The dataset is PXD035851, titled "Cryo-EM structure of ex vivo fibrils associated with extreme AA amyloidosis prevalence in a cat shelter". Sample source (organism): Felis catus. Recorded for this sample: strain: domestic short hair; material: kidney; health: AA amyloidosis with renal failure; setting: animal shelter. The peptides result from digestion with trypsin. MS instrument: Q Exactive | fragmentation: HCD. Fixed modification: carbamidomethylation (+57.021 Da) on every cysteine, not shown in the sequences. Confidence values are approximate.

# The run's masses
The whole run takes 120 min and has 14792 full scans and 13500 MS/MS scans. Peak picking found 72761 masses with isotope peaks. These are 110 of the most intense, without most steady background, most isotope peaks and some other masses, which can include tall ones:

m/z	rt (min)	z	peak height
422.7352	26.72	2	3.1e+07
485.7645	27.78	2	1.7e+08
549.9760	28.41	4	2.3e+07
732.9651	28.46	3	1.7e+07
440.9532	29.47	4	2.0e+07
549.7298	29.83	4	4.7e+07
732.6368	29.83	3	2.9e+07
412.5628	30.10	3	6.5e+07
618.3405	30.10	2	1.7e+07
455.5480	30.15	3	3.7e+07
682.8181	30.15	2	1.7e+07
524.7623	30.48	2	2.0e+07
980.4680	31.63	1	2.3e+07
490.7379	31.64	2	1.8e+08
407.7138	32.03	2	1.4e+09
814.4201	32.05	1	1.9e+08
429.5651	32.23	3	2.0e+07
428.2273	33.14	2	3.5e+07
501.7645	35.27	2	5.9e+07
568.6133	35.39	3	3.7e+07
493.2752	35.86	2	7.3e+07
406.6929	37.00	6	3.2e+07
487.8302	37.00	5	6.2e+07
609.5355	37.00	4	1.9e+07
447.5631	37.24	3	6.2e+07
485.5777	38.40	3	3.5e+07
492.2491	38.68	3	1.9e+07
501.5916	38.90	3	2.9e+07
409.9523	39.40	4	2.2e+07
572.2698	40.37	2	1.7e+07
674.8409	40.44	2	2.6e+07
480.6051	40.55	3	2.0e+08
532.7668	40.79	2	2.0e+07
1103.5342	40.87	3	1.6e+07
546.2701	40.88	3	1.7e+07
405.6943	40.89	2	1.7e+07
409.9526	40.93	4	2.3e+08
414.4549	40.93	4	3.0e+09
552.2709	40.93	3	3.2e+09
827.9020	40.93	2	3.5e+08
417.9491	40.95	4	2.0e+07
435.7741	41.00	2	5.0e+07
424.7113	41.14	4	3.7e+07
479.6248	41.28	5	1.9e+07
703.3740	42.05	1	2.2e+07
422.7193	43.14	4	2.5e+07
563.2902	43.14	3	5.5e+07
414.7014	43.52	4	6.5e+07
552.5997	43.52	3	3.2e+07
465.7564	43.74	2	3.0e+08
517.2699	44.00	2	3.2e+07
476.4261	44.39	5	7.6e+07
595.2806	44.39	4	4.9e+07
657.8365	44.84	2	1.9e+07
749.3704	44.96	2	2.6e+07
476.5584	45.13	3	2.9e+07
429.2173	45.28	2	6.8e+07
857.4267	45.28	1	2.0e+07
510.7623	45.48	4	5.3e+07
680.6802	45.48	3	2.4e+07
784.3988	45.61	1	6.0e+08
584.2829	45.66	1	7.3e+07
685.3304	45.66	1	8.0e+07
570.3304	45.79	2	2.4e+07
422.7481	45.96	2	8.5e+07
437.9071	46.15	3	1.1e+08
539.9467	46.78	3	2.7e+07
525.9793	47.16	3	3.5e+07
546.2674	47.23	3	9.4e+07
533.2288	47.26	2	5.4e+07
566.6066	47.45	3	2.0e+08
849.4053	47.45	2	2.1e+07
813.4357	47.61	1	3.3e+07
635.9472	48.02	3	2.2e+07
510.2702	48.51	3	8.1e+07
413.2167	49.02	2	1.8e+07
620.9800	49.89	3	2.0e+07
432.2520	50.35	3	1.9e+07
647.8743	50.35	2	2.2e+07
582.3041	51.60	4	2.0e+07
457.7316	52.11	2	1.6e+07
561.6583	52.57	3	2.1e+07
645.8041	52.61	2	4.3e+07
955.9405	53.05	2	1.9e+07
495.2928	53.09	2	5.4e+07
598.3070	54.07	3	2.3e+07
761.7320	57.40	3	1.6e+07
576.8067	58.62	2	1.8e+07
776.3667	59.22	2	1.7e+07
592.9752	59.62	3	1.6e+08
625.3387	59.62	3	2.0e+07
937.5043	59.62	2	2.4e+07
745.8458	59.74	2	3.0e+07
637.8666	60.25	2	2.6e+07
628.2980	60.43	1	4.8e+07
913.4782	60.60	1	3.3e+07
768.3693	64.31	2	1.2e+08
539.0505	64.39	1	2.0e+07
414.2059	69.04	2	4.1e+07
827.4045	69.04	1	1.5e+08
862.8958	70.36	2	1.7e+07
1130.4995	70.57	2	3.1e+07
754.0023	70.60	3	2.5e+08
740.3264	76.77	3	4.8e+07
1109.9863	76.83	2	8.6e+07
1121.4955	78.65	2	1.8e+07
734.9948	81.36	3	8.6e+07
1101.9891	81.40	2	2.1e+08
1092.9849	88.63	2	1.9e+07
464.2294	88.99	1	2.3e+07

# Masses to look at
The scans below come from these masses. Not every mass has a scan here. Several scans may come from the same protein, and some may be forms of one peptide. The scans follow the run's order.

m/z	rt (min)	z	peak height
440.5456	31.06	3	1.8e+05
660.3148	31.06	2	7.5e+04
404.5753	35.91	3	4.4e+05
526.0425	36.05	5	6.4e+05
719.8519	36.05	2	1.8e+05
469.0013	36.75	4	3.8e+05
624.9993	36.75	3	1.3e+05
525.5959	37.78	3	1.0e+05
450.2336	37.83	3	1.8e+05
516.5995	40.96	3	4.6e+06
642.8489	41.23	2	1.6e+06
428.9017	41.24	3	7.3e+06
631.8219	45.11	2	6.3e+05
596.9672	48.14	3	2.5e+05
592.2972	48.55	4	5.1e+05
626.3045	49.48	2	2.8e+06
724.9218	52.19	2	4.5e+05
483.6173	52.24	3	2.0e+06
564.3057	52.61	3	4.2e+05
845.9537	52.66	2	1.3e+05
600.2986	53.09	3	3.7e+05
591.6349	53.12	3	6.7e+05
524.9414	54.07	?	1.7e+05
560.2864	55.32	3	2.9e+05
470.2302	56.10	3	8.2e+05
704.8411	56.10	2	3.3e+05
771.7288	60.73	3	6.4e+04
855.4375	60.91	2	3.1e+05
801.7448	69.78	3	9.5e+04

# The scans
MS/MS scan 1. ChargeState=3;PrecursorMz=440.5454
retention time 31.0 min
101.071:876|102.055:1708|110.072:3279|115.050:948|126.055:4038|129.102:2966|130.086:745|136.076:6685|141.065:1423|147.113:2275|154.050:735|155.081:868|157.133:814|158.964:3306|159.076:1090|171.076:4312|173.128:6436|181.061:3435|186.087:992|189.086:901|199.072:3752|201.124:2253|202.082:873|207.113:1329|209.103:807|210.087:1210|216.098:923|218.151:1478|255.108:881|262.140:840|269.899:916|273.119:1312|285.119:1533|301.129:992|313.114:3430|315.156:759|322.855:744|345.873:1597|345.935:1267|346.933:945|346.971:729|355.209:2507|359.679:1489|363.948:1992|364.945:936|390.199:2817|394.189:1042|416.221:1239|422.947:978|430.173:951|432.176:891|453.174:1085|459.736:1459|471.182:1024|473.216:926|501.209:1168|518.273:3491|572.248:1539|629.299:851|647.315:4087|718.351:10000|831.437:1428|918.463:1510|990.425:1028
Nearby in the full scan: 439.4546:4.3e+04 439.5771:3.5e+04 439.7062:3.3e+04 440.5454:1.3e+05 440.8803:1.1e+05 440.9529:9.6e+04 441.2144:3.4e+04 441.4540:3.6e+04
Peak assignments: 147.11 [y1], 218.15 [y2], 355.21 [y3], 518.27 [y4], 647.32 [y5], 718.35 [y6], 359.68 [y6²⁺], 831.44 [y7], 416.22 [y7²⁺], 918.46 [y8], 459.74 [y8²⁺], 129.10 [y1-H2O], 130.09 [y1-NH3], 201.12 [y2-NH3], 629.30 [y5-H2O], 315.16 [y5-H2O²⁺], 199.07 [b2-H2O], 313.11 [b4-H2O], 471.18 [b6-H2O], 102.06 [a1], 189.09 [a2], 115.05 [int GG], 141.07 [int AS-H2O], 159.08 [int AS], 186.09 [int GGA], 202.08 [int SGG], 209.10 [int HA], 216.10 [int GAS], 273.12 [int SGGA], 301.13 [int YH], 430.17 [int EYH], 501.21 [int AEYH], 110.07 [Imm-H], 136.08 [Imm-Y]
What it could be: {"ESGGASLAEYHAK": 0.99}
Source protein: Apolipoprotein A-I (APOA1, A0ABI7YH13)

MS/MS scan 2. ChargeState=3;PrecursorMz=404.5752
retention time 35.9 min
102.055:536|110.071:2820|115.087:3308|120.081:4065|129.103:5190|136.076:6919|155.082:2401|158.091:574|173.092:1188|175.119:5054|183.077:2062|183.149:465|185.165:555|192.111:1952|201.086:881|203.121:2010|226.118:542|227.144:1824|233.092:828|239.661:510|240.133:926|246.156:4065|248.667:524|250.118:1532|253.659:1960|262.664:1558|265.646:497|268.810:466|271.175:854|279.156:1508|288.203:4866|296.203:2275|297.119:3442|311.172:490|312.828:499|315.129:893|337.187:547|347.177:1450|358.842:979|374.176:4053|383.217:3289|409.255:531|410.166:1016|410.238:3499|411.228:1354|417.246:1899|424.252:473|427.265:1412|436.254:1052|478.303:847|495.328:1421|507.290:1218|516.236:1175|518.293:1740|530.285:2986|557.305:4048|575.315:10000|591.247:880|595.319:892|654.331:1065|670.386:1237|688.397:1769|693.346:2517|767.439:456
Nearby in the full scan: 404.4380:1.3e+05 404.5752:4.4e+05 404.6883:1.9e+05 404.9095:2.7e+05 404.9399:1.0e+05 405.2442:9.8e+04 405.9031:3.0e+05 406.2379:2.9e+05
Peak assignments: 175.12 [y1], 288.20 [y2], 417.25 [y3], 518.29 [y4], 575.32 [y5], 688.40 [y6], 427.27 [b4], 262.66 [b5²⁺], 158.09 [y1-NH3], 271.18 [y2-NH3], 557.31 [y5-H2O], 279.16 [y5-H2O²⁺], 670.39 [y6-H2O], 767.44 [y7-H2O], 240.13 [b2-NH3], 120.08 [b2-H2O²⁺], 409.26 [b4-H2O], 410.24 [b4-NH3], 507.29 [b5-NH3], 253.66 [b5-H2O²⁺], 102.06 [Imm-E]
What it could be: {"QKVAPLGTELR": 0.99}
Source protein: Apolipoprotein A-I (APOA1, A0ABI7YH13)

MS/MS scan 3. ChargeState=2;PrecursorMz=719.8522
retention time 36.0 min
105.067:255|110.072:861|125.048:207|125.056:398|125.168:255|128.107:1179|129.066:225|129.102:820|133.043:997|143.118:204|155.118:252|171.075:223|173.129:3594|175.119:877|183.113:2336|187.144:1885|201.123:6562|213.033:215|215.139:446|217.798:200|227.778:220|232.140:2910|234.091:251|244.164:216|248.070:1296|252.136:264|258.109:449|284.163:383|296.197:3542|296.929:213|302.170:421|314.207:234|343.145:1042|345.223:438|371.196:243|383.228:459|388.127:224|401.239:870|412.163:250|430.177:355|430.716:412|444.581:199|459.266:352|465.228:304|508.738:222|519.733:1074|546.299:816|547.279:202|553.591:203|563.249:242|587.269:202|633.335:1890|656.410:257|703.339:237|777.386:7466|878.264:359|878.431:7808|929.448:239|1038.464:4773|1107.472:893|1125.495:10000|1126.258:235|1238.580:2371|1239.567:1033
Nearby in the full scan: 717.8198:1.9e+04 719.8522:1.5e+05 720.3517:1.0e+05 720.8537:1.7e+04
Peak assignments: 175.12 [y1], 232.14 [y2], 345.22 [y3], 459.27 [y4], 546.30 [y5], 633.34 [y6], 777.39 [y8], 878.43 [y9], 1038.46 [y10], 519.73 [y10²⁺], 1125.50 [y11], 563.25 [y11²⁺], 1238.58 [y12], 201.12 [b2], 314.21 [b3], 401.24 [b4], 703.34 [y7-NH3], 430.72 [y9-H2O²⁺], 183.11 [b2-H2O], 296.20 [b3-H2O], 383.23 [b4-H2O], 173.13 [a2], 187.14 [int TI-CO], 215.14 [int TI], 248.07 [int SC], 284.16 [int TIS-H2O], 302.17 [int TIS], 133.04 [Imm-C(cam)]
What it could be: {"VTISCTGSSSNIGR": 0.99}
Source protein: Ig lambda variable (A0A291NHA5)

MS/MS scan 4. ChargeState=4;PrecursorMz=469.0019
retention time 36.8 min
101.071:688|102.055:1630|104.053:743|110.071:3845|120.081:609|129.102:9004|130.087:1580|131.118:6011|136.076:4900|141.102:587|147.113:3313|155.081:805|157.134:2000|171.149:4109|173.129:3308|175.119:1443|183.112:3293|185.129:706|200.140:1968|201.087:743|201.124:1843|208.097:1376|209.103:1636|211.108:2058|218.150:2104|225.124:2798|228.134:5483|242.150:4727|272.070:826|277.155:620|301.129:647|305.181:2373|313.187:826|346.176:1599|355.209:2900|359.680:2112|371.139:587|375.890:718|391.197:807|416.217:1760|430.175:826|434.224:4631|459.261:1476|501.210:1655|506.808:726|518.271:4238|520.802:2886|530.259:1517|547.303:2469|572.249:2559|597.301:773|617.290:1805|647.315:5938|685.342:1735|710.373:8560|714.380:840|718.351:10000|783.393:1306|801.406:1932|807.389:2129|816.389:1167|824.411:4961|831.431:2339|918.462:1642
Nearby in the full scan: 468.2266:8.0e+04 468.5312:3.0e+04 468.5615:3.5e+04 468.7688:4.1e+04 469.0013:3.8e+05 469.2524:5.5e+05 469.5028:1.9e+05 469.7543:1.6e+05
Against scan 1, this peptide measures about 553.36 Da heavier. The peaks in common include that scan's y3, y4, y5, y6, y6²⁺, y7, y7²⁺ and y8.
Peak assignments: 147.11 [y1], 218.15 [y2], 355.21 [y3], 518.27 [y4], 647.32 [y5], 718.35 [y6], 359.68 [y6²⁺], 831.43 [y7], 416.22 [y7²⁺], 918.46 [y8], 242.15 [b2], 313.19 [b3], 129.10 [y1-H2O], 130.09 [y1-NH3], 200.14 [y2-H2O], 201.12 [y2-NH3], 225.12 [b2-NH3], 430.18 [int EYH], 501.21 [int AEYH], 101.07 [Imm-Q], 102.06 [Imm-E], 110.07 [Imm-H], 136.08 [Imm-Y]
What it could be: {"LQALKESGGASLAEYHAK": 0.99}
Source protein: Apolipoprotein A-I (APOA1, A0ABI7YH13)

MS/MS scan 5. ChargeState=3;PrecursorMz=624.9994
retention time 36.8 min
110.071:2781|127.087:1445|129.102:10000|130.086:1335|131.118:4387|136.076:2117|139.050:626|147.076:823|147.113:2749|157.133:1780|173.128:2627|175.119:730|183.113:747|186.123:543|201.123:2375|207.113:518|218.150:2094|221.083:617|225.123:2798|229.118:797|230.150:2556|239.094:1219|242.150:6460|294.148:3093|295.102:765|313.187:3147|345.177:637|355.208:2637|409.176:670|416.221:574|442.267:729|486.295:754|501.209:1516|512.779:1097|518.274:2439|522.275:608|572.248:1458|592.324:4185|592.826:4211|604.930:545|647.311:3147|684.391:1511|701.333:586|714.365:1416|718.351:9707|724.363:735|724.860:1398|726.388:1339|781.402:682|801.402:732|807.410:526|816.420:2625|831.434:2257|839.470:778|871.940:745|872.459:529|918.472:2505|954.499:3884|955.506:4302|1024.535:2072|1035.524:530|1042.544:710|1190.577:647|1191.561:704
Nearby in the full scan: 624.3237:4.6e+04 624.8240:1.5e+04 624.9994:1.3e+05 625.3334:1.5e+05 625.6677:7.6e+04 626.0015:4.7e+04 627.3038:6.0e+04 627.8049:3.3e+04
The same neutral mass as scan 4, at another charge and at about the same time. Shared peaks include scan 4's y2, y3, y4, y5, y6, y7, y7²⁺ and y8.
Peak assignments: 147.11 [y1], 218.15 [y2], 355.21 [y3], 518.27 [y4], 647.31 [y5], 718.35 [y6], 831.43 [y7], 416.22 [y7²⁺], 918.47 [y8], 1190.58 [y12], 724.36 [y14²⁺], 816.42 [y16²⁺], 242.15 [b2], 313.19 [b3], 1042.54 [b11], 129.10 [y1-H2O], 130.09 [y1-NH3], 201.12 [y2-NH3], 701.33 [y6-NH3], 807.41 [y16-H2O²⁺], 871.94 [y17-NH3²⁺], 225.12 [b2-NH3], 1024.54 [b11-H2O], 512.78 [b11-H2O²⁺], 345.18 [int KES], 442.27 [int ALKE], 501.21 [int AEYH], 110.07 [Imm-H], 136.08 [Imm-Y]
What it could be: {"LQALKESGGASLAEYHAK": 0.99}
Source protein: Apolipoprotein A-I (APOA1, A0ABI7YH13)

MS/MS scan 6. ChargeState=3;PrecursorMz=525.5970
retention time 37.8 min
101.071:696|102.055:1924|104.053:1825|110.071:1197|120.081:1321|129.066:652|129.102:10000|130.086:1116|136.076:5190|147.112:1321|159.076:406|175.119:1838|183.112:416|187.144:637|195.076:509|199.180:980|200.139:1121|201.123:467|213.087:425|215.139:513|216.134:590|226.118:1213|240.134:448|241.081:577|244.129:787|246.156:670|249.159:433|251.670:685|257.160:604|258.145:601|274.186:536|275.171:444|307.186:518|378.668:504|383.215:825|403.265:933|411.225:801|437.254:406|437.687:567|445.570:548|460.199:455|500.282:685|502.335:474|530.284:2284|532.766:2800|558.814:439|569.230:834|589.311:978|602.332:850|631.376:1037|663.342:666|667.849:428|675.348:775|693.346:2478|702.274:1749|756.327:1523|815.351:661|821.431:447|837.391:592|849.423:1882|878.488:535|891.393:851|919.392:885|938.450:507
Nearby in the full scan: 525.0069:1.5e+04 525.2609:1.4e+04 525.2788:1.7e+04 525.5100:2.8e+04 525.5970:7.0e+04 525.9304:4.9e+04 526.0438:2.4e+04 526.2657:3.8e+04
Peak assignments: 147.11 [y1], 275.17 [y2], 403.27 [y3], 502.34 [y4], 251.67 [y4²⁺], 631.38 [y5], 437.25 [y7²⁺], 558.81 [y9²⁺], 602.33 [y10²⁺], 667.85 [y11²⁺], 445.57 [y11³⁺], 241.08 [b2], 702.27 [b6], 815.35 [b7], 129.10 [y1-H2O], 130.09 [y1-NH3], 257.16 [y2-H2O], 258.15 [y2-NH3], 307.19 [y5-H2O²⁺], 213.09 [a2], 101.07 [Imm-Q], 102.06 [Imm-E], 104.05 [Imm-M]
What it could be: {"[-17.0265]-QEMSKDLEEVKQK": 0.99}
Source protein: Apolipoprotein A-I (APOA1, A0ABI7YH13)

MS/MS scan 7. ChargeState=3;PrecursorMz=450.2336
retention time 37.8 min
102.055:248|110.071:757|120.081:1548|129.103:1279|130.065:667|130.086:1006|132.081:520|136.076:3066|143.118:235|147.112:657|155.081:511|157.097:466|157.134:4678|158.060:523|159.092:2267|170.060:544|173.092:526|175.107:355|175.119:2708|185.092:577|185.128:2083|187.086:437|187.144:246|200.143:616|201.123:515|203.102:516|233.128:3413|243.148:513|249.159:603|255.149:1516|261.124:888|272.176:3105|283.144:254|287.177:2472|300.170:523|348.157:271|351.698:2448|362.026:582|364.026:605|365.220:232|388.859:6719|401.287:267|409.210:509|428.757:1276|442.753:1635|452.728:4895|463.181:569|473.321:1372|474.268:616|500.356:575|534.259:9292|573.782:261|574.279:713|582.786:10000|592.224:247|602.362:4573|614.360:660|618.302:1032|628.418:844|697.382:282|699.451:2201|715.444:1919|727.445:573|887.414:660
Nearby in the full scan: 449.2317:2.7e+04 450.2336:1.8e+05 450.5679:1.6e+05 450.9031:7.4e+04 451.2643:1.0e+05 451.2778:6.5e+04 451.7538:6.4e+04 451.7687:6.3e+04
Peak assignments: 175.12 [y1], 287.18 [y4²⁺], 351.70 [y5²⁺], 409.21 [y6²⁺], 452.73 [y7²⁺], 534.26 [y8²⁺], 582.79 [y9²⁺], 388.86 [y9³⁺], 618.30 [y10²⁺], 185.13 [b2], 887.41 [y7-NH3], 573.78 [y9-H2O²⁺], 157.13 [a2], 233.13 [int PY-CO], 261.12 [int PY], 348.16 [int PYS], 463.18 [int PYSD], 592.22 [int PYSDE], 102.06 [Imm-E], 136.08 [Imm-Y]
What it could be: {"LAPYSDELRER": 0.99}
Source protein: Apolipoprotein A-I (APOA1, A0ABI7YH13)

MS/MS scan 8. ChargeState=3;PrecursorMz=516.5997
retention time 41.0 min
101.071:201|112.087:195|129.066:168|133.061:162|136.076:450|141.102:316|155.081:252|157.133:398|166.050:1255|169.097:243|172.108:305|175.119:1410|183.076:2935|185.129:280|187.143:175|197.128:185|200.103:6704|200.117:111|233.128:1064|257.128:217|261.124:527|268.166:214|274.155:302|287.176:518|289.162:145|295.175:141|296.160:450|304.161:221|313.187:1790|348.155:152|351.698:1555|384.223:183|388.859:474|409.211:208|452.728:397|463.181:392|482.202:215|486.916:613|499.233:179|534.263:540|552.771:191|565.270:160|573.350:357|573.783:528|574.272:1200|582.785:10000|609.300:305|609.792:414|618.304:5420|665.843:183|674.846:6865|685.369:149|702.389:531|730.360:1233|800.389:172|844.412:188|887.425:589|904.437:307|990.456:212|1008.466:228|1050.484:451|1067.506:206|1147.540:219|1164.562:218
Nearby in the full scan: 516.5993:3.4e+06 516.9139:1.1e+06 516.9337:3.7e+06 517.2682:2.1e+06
Against scan 7, this peptide measures about 199.10 Da heavier. Shared peaks include that scan's y1, y4²⁺, y5²⁺, y6²⁺, y7²⁺, y8²⁺, y9²⁺ and y10²⁺. Moved by the same mass: scan 7's b2 to 384.22 (b4 here).
Peak assignments: 175.12 [y1], 304.16 [y2], 573.35 [y4], 287.18 [y4²⁺], 702.39 [y5], 351.70 [y5²⁺], 409.21 [y6²⁺], 452.73 [y7²⁺], 1067.51 [y8], 534.26 [y8²⁺], 1164.56 [y9], 582.79 [y9²⁺], 618.30 [y10²⁺], 674.85 [y11²⁺], 200.10 [b2], 313.19 [b3], 384.22 [b4], 685.37 [y5-NH3], 800.39 [y6-NH3], 887.43 [y7-NH3], 1050.48 [y8-NH3], 1147.54 [y9-NH3], 573.78 [y9-H2O²⁺], 574.27 [y9-NH3²⁺], 609.30 [y10-H2O²⁺], 609.79 [y10-NH3²⁺], 665.84 [y11-H2O²⁺], 730.36 [y12-NH3²⁺], 183.08 [b2-NH3], 295.18 [b3-H2O], 296.16 [b3-NH3], 172.11 [a2], 141.10 [int AP-CO], 157.13 [int LA-CO], 169.10 [int AP], 185.13 [int LA], 233.13 [int PY-CO], 261.12 [int PY], 348.16 [int PYS], 463.18 [int PYSD], 101.07 [Imm-Q], 112.09 [Imm-R-NH3], 136.08 [Imm-Y]
What it could be: {"AQLAPYSDELRER": 0.99}
Source protein: Apolipoprotein A-I (APOA1, A0ABI7YH13)

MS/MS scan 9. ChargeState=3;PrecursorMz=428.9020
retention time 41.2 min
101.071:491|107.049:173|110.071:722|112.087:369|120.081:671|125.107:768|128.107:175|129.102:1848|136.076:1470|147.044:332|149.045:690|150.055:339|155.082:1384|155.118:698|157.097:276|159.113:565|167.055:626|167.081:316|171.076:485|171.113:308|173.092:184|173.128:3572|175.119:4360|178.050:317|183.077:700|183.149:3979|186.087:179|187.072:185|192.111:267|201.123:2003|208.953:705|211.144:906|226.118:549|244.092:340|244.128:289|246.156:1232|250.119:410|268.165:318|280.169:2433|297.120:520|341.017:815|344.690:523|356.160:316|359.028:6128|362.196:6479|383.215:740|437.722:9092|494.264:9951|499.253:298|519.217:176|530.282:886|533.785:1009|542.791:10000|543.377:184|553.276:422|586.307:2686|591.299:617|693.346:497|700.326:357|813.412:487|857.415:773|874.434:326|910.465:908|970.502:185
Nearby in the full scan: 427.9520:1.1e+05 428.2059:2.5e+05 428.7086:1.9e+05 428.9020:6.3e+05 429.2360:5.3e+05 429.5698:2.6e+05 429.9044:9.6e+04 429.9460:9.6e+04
Peak assignments: 175.12 [y1], 280.17 [y4²⁺], 344.69 [y5²⁺], 874.43 [y7], 437.72 [y7²⁺], 494.26 [y8²⁺], 542.79 [y9²⁺], 362.20 [y9³⁺], 586.31 [y10²⁺], 201.12 [b2], 857.42 [y7-NH3], 970.50 [y8-NH3], 533.79 [y9-H2O²⁺], 173.13 [a2], 171.11 [int LG], 183.15 [int PL-CO], 187.07 [int GE], 211.14 [int PL], 268.17 [int PLG], 112.09 [Imm-R-NH3]
What it could be: {"LSPLGEELRDR": 0.99}
Source protein: Apolipoprotein A-I (APOA1, A0ABI7YH13)

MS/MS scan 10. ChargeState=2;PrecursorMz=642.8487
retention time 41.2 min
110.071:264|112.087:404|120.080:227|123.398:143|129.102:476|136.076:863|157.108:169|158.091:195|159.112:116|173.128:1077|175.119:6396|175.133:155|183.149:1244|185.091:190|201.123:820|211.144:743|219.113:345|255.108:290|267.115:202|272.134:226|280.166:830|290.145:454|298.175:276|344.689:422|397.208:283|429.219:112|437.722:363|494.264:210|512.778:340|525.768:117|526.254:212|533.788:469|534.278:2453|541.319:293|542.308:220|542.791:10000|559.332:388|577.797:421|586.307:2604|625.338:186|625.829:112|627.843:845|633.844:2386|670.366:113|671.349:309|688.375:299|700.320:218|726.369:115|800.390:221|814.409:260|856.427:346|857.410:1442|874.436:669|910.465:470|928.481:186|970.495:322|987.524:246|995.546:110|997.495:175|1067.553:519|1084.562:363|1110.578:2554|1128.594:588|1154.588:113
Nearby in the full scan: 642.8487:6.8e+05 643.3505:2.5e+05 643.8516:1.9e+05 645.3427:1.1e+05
Same neutral mass as scan 9, in a different charge state and at about the same time. The peaks in common include that scan's b2, y1, y5²⁺, y7, y7²⁺, y8²⁺, y9²⁺ and y10²⁺.
Peak assignments: 175.12 [y1], 290.15 [y2], 559.33 [y4], 688.38 [y5], 344.69 [y5²⁺], 874.44 [y7], 437.72 [y7²⁺], 987.52 [y8], 494.26 [y8²⁺], 1084.56 [y9], 542.79 [y9²⁺], 586.31 [y10²⁺], 201.12 [b2], 298.18 [b3], 726.37 [b7], 995.55 [b9], 1110.58 [b10], 157.11 [y1-H2O], 158.09 [y1-NH3], 272.13 [y2-H2O], 429.22 [y3-NH3], 541.32 [y4-H2O], 542.31 [y4-NH3], 670.37 [y5-H2O], 671.35 [y5-NH3], 800.39 [y6-NH3], 856.43 [y7-H2O], 857.41 [y7-NH3], 970.50 [y8-NH3], 1067.55 [y9-NH3], 533.79 [y9-H2O²⁺], 534.28 [y9-NH3²⁺], 1154.59 [y10-NH3], 577.80 [y10-NH3²⁺], 280.17 [b3-H2O], 173.13 [a2], 633.84 [precursor-H2O²⁺], 183.15 [int PL-CO], 185.09 [int SP], 211.14 [int PL], 397.21 [int PLGE], 526.25 [int PLGEE], 112.09 [Imm-R-NH3]
What it could be: {"LSPLGEELRDR": 0.99}
Source protein: Apolipoprotein A-I (APOA1, A0ABI7YH13)

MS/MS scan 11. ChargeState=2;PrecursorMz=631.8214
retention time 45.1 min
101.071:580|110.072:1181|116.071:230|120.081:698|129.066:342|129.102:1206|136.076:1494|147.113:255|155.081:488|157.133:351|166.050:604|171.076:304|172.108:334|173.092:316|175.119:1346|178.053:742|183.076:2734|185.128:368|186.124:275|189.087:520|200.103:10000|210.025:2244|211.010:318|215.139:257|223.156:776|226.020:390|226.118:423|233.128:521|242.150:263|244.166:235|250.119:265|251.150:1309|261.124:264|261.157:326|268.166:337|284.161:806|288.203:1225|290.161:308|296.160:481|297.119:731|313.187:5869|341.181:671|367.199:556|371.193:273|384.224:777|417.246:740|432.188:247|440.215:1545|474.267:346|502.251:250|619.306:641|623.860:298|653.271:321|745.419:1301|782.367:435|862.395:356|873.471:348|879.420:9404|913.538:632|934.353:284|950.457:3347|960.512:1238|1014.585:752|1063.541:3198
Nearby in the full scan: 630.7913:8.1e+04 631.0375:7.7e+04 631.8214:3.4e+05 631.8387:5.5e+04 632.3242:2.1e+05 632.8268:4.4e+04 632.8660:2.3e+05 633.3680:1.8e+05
Relative to scan 8, this peptide measures about 285.15 Da lighter. The peaks in common include scan 8's b2, b3, b4 and y1. Moved by the same mass, divided by the ion's charge: scan 8's y4 to 288.20 (y2 here), y5 to 417.25 (y3 here), y8 to 782.37 (y6 here), y9 to 879.42 (y7 here), y9²⁺ to 440.22 (y7²⁺ here).
Peak assignments: 175.12 [y1], 288.20 [y2], 417.25 [y3], 619.31 [y5], 782.37 [y6], 879.42 [y7], 440.22 [y7²⁺], 950.46 [y8], 1063.54 [y9], 200.10 [b2], 313.19 [b3], 384.22 [b4], 862.40 [y7-NH3], 183.08 [b2-NH3], 296.16 [b3-NH3], 367.20 [b4-NH3], 172.11 [a2], 157.13 [int LA-CO], 185.13 [int LA], 233.13 [int PY-CO], 242.15 [int QL], 261.12 [int PY], 101.07 [Imm-Q], 136.08 [Imm-Y]
What it could be: {"AQLAPYSDELR": 0.99}
Source protein: Apolipoprotein A-I (APOA1, A0ABI7YH13)

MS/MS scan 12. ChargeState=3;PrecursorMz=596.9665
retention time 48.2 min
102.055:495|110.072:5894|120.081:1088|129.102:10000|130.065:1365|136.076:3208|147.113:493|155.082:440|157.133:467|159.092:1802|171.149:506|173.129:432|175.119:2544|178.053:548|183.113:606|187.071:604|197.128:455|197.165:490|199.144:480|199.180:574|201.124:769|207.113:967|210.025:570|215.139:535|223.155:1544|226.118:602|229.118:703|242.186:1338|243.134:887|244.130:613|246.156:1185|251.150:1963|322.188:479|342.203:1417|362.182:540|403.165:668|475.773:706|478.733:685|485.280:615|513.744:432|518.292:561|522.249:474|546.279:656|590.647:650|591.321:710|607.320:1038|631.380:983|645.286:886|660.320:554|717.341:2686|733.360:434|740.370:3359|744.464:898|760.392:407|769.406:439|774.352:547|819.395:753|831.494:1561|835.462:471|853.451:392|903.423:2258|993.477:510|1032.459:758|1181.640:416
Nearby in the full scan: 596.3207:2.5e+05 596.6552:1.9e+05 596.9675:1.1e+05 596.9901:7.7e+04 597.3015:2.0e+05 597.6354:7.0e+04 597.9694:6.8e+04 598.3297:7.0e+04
Peak assignments: 175.12 [y1], 246.16 [y2], 546.28 [y4], 660.32 [y5], 717.34 [y6], 903.42 [y7], 1032.46 [y8], 774.35 [y13²⁺], 242.19 [b2], 102.06 [Imm-E], 159.09 [Imm-W]
What it could be: {"LKPGTM[+15.9949]IEWGNNWAR": 0.98}
Source protein: NIPSNAP domain-containing protein (NIPSNAP1, A0ABI7ZCK1)

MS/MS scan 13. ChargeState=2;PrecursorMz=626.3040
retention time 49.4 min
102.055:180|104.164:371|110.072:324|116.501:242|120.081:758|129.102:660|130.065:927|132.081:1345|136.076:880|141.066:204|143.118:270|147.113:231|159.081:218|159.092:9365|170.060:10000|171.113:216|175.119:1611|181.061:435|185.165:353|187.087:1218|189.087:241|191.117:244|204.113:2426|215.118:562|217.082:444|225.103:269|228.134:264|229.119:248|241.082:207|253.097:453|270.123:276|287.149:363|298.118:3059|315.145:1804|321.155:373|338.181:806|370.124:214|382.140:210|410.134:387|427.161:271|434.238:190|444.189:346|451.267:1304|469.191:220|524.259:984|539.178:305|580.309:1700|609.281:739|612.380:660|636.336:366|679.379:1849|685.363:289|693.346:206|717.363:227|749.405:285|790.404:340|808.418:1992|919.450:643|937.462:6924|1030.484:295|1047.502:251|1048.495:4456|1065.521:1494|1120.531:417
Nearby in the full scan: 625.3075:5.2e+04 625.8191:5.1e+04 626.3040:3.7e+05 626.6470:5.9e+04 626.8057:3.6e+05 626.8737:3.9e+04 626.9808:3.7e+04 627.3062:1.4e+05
Peak assignments: 175.12 [y1], 338.18 [y2], 451.27 [y3], 580.31 [y4], 679.38 [y5], 808.42 [y6], 937.46 [y7], 1065.52 [y8], 315.15 [b2], 444.19 [b3], 321.16 [y2-NH3], 434.24 [y3-NH3], 790.40 [y6-H2O], 919.45 [y7-H2O], 1047.50 [y8-H2O], 1048.50 [y8-NH3], 524.26 [y8-H2O²⁺], 298.12 [b2-NH3], 427.16 [b3-NH3], 287.15 [a2], 229.12 [int EV], 102.06 [Imm-E], 136.08 [Imm-Y], 159.09 [Imm-W]
What it could be: {"WQEEVELYR": 0.99}
Source protein: Apolipoprotein A-I (APOA1, A0ABI7YH13)

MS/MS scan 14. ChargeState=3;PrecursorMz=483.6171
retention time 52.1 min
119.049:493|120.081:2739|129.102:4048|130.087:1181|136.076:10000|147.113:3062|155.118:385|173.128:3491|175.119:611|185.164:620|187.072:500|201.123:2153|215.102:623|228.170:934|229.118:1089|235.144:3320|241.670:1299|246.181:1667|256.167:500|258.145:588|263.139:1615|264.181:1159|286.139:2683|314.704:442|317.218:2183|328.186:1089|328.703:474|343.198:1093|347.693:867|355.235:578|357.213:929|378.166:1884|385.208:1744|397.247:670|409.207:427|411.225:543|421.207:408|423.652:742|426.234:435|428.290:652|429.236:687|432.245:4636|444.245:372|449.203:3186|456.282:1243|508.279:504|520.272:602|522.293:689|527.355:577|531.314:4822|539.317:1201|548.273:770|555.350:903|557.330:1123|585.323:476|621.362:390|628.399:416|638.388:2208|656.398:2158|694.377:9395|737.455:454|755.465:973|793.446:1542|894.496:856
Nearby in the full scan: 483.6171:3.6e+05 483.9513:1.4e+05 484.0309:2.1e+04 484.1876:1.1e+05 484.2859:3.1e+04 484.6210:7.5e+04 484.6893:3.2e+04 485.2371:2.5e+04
Peak assignments: 147.11 [y1], 246.18 [y2], 317.22 [y3], 432.25 [y4], 531.31 [y5], 694.38 [y6], 347.69 [y6²⁺], 793.45 [y7], 894.50 [y8], 228.17 [b2], 343.20 [b3], 456.28 [b4], 555.35 [b5], 656.40 [b6], 328.70 [b6²⁺], 755.47 [b7], 129.10 [y1-H2O], 130.09 [y1-NH3], 638.39 [b6-H2O], 737.46 [b7-H2O], 428.29 [a4], 527.36 [a5], 628.40 [a6], 173.13 [int VT-CO], 187.07 [int DA], 201.12 [int VT], 215.10 [int VD], 229.12 [int DL], 235.14 [int VY-CO], 263.14 [int VY], 286.14 [int VDA], 328.19 [int DLV], 357.21 [int KDL], 378.17 [int YVD], 385.21 [int VDAV], 429.24 [int DLVT], 449.20 [int YVDA], 136.08 [Imm-Y]
What it could be: {"VKDLVTVYVDAVK": 0.99}
Source protein: Apolipoprotein A-I (APOA1, A0ABI7YH13)

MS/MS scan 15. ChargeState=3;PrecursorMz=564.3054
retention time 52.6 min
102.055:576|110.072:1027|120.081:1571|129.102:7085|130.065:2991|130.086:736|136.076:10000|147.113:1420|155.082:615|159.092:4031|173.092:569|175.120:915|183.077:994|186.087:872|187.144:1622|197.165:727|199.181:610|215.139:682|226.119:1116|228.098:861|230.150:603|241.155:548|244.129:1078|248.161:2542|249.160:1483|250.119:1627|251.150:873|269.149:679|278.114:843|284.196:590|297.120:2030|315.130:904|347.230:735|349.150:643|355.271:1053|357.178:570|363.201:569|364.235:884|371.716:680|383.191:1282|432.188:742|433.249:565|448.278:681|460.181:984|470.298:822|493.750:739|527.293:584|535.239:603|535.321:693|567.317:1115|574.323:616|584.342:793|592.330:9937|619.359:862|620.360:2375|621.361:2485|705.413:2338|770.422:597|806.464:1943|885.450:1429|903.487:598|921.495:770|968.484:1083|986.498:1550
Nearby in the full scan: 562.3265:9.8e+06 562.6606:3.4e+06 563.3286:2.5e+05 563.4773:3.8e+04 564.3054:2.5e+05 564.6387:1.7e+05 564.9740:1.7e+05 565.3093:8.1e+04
Peak assignments: 147.11 [y1], 248.16 [y2], 347.23 [y3], 448.28 [y4], 592.33 [y6], 705.41 [y7], 806.46 [y8], 921.50 [y9], 355.27 [b3], 470.30 [b4], 584.34 [b5], 770.42 [b6], 885.45 [b7], 986.50 [b8], 493.75 [b8²⁺], 129.10 [y1-H2O], 130.09 [y1-NH3], 230.15 [y2-H2O], 574.32 [y6-H2O], 903.49 [y9-H2O], 567.32 [b5-NH3], 968.48 [b8-H2O], 159.09 [Imm-W]
What it could be: {"KLLDNWDTLGSTVTK": 0.99}
Source protein: Apolipoprotein A-I (APOA1, A0ABI7YH13)

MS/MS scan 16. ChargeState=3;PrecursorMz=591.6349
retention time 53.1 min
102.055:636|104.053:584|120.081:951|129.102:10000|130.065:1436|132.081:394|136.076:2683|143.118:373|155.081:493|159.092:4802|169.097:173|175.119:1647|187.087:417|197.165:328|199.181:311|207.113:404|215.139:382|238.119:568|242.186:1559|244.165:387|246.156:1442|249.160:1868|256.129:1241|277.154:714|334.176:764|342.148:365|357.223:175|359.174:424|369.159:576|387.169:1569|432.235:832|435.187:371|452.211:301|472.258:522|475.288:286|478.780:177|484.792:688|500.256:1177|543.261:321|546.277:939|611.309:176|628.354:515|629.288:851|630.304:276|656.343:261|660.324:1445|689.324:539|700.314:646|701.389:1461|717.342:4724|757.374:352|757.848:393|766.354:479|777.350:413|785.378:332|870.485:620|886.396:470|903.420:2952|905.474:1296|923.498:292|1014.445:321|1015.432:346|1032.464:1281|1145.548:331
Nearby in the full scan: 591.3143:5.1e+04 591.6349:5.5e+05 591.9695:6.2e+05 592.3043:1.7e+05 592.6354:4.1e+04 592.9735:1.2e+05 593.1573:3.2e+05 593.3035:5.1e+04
Relative to scan 12, the neutral mass is about 15.99 Da lighter. The peaks in common include that scan's b2, y1, y2, y4, y5, y6, y7 and y8. Moved by the same mass, divided by the ion's charge: scan 12's y13²⁺ to 766.35.
Peak assignments: 175.12 [y1], 246.16 [y2], 432.24 [y3], 546.28 [y4], 660.32 [y5], 717.34 [y6], 359.17 [y6²⁺], 903.42 [y7], 452.21 [y7²⁺], 1032.46 [y8], 1145.55 [y9], 689.32 [y11²⁺], 766.35 [y13²⁺], 242.19 [b2], 249.16 [b5²⁺], 628.35 [b6], 870.49 [b8], 700.31 [y6-NH3], 886.40 [y7-NH3], 1014.45 [y8-H2O], 1015.43 [y8-NH3], 757.85 [y13-NH3²⁺], 155.08 [int PG], 238.12 [int PGT-H2O], 256.13 [int PGT], 387.17 [int PGTM], 500.26 [int PGTMI], 102.06 [Imm-E], 104.05 [Imm-M], 159.09 [Imm-W]
What it could be: {"LKPGTMIEWGNNWAR": 0.99}
Source protein: NIPSNAP domain-containing protein (NIPSNAP1, A0ABI7ZCK1)

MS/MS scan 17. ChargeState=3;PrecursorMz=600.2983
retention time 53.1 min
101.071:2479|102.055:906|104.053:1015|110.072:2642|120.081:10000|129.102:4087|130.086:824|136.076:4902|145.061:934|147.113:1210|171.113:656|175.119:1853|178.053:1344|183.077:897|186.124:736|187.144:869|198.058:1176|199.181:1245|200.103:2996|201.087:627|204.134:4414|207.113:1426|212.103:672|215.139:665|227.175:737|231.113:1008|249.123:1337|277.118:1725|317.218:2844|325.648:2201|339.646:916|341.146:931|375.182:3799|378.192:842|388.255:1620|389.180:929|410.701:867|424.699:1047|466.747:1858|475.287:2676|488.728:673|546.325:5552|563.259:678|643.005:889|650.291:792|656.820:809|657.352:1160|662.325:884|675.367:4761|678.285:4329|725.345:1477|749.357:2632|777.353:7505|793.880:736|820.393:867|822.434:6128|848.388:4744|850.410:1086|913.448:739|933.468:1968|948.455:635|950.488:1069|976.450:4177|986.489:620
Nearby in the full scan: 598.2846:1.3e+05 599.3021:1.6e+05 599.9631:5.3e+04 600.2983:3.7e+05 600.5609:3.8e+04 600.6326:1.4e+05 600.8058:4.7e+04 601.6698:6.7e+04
Peak assignments: 147.11 [y1], 204.13 [y2], 317.22 [y3], 388.26 [y4], 475.29 [y5], 546.33 [y6], 675.37 [y7], 822.43 [y8], 950.49 [y9], 678.29 [b6], 339.65 [b6²⁺], 777.35 [b7], 389.18 [b7²⁺], 848.39 [b8], 424.70 [b8²⁺], 976.45 [b9], 488.73 [b9²⁺], 129.10 [y1-H2O], 130.09 [y1-NH3], 186.12 [y2-H2O], 657.35 [y7-H2O], 933.47 [y9-NH3], 466.75 [y9-H2O²⁺], 145.06 [a2], 650.29 [a6], 749.36 [a7], 820.39 [a8], 948.46 [a9], 171.11 [int VA], 183.08 [int EA-H2O], 200.10 [int AQ], 201.09 [int EA], 249.12 [int FE-CO], 277.12 [int FE], 101.07 [Imm-Q], 102.06 [Imm-E], 120.08 [Imm-F], 136.08 [Imm-Y]
What it could be: {"DGGREYVAQFEASALGK isolated at M+1": 0.99}
Source protein: Apolipoprotein A-I (APOA1, A0ABI7YH13)

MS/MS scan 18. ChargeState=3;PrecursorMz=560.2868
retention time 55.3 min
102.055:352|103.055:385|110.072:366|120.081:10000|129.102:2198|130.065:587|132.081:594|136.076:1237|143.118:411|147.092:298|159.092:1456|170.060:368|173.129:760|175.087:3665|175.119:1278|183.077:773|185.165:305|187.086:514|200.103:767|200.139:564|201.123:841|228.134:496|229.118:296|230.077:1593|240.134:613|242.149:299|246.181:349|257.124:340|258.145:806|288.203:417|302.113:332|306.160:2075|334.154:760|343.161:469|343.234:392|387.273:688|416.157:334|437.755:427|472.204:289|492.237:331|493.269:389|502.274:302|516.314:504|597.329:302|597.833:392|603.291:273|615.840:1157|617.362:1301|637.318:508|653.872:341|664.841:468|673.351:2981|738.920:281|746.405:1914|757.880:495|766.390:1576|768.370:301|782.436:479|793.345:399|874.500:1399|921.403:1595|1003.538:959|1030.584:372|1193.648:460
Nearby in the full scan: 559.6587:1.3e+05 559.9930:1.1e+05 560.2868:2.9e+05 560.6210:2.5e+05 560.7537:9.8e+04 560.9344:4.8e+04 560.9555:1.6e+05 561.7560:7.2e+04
Peak assignments: 175.12 [y1], 288.20 [y2], 387.27 [y3], 516.31 [y4], 617.36 [y5], 746.41 [y6], 874.50 [y7], 437.76 [y7²⁺], 1003.54 [y8], 502.27 [y8²⁺], 615.84 [y10²⁺], 673.35 [y11²⁺], 766.39 [y12²⁺], 334.15 [b2], 493.27 [y8-H2O²⁺], 664.84 [y11-NH3²⁺], 757.88 [y12-NH3²⁺], 306.16 [a2], 200.14 [int NL-CO], 201.12 [int EV-CO], 228.13 [int NL], 229.12 [int EV], 230.08 [int DN], 240.13 [int EK-H2O], 258.15 [int EK], 302.11 [int WD], 343.16 [int DNL], 416.16 [int WDN], 472.20 [int DNLE], 102.06 [Imm-E], 120.08 [Imm-F], 159.09 [Imm-W]
What it could be: {"FWDNLEKETEVLR": 0.99}
Source protein: Apolipoprotein A-I (APOA1, A0ABI7YH13)

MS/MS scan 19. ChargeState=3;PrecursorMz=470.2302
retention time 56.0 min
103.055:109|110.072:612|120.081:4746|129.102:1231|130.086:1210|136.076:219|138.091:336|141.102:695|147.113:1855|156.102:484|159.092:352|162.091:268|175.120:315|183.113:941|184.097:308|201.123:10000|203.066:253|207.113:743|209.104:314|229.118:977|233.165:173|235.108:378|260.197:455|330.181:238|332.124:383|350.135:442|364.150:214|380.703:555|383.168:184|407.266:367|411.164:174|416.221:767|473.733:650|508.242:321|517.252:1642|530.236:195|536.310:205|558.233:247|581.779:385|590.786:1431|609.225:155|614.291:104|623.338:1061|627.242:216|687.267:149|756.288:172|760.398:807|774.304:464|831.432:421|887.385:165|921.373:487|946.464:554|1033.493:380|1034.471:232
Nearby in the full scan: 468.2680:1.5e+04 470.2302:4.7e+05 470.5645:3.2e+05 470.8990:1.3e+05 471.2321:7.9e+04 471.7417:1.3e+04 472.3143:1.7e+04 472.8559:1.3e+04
Peak assignments: 147.11 [y1], 260.20 [y2], 407.27 [y3], 536.31 [y4], 623.34 [y5], 760.40 [y6], 380.70 [y6²⁺], 831.43 [y7], 416.22 [y7²⁺], 946.46 [y8], 473.73 [y8²⁺], 1033.49 [y9], 517.25 [y9²⁺], 590.79 [y10²⁺], 229.12 [b2], 129.10 [y1-H2O], 130.09 [y1-NH3], 508.24 [y9-H2O²⁺], 581.78 [y10-H2O²⁺], 201.12 [a2], 203.07 [int SD], 207.11 [int FS-CO], 209.10 [int AH], 235.11 [int FS], 332.12 [int FSD-H2O], 350.14 [int FSD], 364.15 [int SEF], 411.16 [int SDAH], 110.07 [Imm-H], 120.08 [Imm-F]
What it could be: {"DLFSDAHSEFLK": 0.99}
Source protein: Protein disulfide-isomerase (PDIA3, A0ABI8ACP4)

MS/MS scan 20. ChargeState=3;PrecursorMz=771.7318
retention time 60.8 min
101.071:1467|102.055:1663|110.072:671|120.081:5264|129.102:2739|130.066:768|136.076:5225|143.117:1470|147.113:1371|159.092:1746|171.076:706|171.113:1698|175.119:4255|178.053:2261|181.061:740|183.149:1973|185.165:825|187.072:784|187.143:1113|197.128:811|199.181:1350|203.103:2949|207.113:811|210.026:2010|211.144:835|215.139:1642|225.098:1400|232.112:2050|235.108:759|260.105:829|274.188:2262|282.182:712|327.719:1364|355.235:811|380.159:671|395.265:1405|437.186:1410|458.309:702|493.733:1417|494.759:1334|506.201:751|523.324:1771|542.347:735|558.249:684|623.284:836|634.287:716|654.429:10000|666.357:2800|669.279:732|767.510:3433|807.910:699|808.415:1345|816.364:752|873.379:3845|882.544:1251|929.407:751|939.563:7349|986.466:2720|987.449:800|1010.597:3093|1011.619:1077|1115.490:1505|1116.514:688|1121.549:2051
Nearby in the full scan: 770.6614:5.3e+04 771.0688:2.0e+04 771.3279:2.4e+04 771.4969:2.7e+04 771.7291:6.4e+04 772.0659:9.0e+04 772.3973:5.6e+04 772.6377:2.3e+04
Peak assignments: 175.12 [y1], 458.31 [y4], 654.43 [y6], 327.72 [y6²⁺], 767.51 [y7], 882.54 [y8], 939.56 [y9], 1010.60 [y10], 225.10 [b2], 669.28 [b6], 816.36 [b7], 873.38 [b8], 437.19 [b8²⁺], 986.47 [b9], 493.73 [b9²⁺], 1115.49 [b10], 558.25 [b10²⁺], 143.12 [int GL-CO], 171.11 [int GL], 183.15 [int IP-CO], 197.13 [int PV], 211.14 [int IP], 102.06 [Imm-E], 110.07 [Imm-H], 120.08 [Imm-F]
What it could be: {"SHELSDFGLESTAGDIPVVAIR": 0.99}
Source protein: Protein disulfide-isomerase (PDIA3, A0ABI8ACP4)

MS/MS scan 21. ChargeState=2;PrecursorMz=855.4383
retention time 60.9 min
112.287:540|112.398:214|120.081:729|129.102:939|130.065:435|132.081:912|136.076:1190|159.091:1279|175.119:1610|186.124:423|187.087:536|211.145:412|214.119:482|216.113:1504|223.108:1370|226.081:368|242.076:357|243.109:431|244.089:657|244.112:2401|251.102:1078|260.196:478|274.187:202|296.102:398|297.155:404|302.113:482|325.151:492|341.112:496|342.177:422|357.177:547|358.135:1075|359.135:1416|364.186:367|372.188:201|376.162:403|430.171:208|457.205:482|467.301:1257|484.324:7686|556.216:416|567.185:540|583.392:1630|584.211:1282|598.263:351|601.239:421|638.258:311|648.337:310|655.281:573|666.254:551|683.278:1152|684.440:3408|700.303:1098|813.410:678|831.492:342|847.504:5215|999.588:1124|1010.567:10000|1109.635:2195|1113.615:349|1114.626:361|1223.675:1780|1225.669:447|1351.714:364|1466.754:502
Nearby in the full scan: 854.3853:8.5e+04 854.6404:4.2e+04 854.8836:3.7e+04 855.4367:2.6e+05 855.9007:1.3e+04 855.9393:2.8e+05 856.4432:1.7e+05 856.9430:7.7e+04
Peak assignments: 175.12 [y1], 274.19 [y2], 484.32 [y4], 583.39 [y5], 684.44 [y6], 847.50 [y7], 1010.57 [y8], 1109.64 [y9], 1223.68 [y10], 1466.75 [y12], 359.14 [b3], 601.24 [b5], 700.30 [b6], 467.30 [y4-NH3], 584.21 [b5-NH3], 683.28 [b6-NH3], 216.11 [a2], 186.12 [int NV-CO], 211.15 [int PL], 214.12 [int NV], 243.11 [int QN], 302.11 [int WD], 342.18 [int QNV], 358.14 [int DQN], 364.19 [int YTV], 430.17 [int WDQ], 457.21 [int DQNV], 136.08 [Imm-Y], 159.09 [Imm-W]
What it could be: {"GWDQNVYYTVPLVR": 0.99}
Source protein: NIPSNAP domain-containing protein (NIPSNAP1, A0ABI7ZCK1)

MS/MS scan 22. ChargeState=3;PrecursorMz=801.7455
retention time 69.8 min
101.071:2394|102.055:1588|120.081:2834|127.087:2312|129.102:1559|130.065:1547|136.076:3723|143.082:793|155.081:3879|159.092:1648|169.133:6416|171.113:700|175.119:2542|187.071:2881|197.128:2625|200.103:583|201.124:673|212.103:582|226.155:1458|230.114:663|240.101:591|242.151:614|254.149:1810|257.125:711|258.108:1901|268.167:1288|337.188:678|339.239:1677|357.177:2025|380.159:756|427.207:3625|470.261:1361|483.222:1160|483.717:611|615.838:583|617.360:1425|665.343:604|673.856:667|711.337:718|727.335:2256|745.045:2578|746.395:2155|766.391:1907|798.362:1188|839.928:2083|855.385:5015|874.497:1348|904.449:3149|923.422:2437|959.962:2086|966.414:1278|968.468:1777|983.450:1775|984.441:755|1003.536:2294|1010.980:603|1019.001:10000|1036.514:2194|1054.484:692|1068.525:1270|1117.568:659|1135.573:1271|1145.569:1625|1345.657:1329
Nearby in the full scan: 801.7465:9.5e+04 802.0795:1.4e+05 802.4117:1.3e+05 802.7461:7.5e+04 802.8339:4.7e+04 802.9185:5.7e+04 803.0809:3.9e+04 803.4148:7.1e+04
Relative to scan 18, the neutral mass is about 724.38 Da heavier. Shared peaks include that scan's y1, y5, y6, y7, y8, y10²⁺ and y12²⁺.
Peak assignments: 175.12 [y1], 617.36 [y5], 746.40 [y6], 874.50 [y7], 1003.54 [y8], 615.84 [y10²⁺], 766.39 [y12²⁺], 839.93 [y13²⁺], 904.45 [y14²⁺], 968.47 [y15²⁺], 1019.00 [y16²⁺], 1068.53 [y17²⁺], 745.05 [y18³⁺], 1145.57 [y19²⁺], 171.11 [b2], 268.17 [b3], 959.96 [y15-NH3²⁺], 254.15 [int GPV], 357.18 [int NLE], 101.07 [Imm-Q], 102.06 [Imm-E], 120.08 [Imm-F], 159.09 [Imm-W]
What it could be: {"IGPVTQEFWDNLEKETEVLR": 0.99}
Source protein: Apolipoprotein A-I (APOA1, A0ABI7YH13)

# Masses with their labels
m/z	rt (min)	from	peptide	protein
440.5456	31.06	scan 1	ESGGASLAEYHAK	APOA1
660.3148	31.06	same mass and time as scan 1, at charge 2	ESGGASLAEYHAK	APOA1
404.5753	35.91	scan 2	QKVAPLGTELR	APOA1
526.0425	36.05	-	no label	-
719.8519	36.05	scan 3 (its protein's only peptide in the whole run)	VTISCTGSSSNIGR	Ig lambda variable (A0A291NHA5) (rests on one peptide)
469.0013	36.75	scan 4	LQALKESGGASLAEYHAK	APOA1
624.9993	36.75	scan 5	LQALKESGGASLAEYHAK	APOA1
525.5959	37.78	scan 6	[-17.0265]-QEMSKDLEEVKQK	APOA1
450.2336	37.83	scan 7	LAPYSDELRER	APOA1
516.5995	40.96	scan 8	AQLAPYSDELRER	APOA1
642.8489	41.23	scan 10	LSPLGEELRDR	APOA1
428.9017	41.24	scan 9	LSPLGEELRDR	APOA1
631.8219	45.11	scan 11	AQLAPYSDELR	APOA1
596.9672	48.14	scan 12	LKPGTM[+15.9949]IEWGNNWAR	NIPSNAP1
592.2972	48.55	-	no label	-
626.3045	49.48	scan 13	WQEEVELYR	APOA1
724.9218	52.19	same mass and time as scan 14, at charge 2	VKDLVTVYVDAVK	APOA1
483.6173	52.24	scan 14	VKDLVTVYVDAVK	APOA1
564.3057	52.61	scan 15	KLLDNWDTLGSTVTK	APOA1
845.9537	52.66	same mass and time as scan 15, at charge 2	KLLDNWDTLGSTVTK	APOA1
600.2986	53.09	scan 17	DGGREYVAQFEASALGK isolated at M+1	APOA1
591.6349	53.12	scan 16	LKPGTMIEWGNNWAR	NIPSNAP1
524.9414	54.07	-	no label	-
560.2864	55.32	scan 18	FWDNLEKETEVLR	APOA1
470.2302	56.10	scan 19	DLFSDAHSEFLK	PDIA3
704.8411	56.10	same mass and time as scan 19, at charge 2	DLFSDAHSEFLK	PDIA3
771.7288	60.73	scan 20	SHELSDFGLESTAGDIPVVAIR	PDIA3
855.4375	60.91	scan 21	GWDQNVYYTVPLVR	NIPSNAP1
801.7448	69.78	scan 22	IGPVTQEFWDNLEKETEVLR	APOA1

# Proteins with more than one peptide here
- Scans 1, 2, 4, 5, 6, 7, 8, 9, 10, 11, 13, 14, 15, 17, 18 and 22: 14 peptides of Apolipoprotein A-I (APOA1, A0ABI7YH13). These scans cover residues 84-113, 118-132, 137-169, 181-200, 214-224, 234-246 and 251-268 of its 316 residues.
- Scans 12, 16 and 21: 2 peptides of NIPSNAP domain-containing protein (NIPSNAP1, A0ABI7ZCK1). These scans cover residues 238-252 and 301-314 of its 330 residues.
- Scans 19 and 20: 2 peptides of Protein disulfide-isomerase (PDIA3, A0ABI8ACP4). These scans cover residues 162-173 and 308-329 of its 505 residues.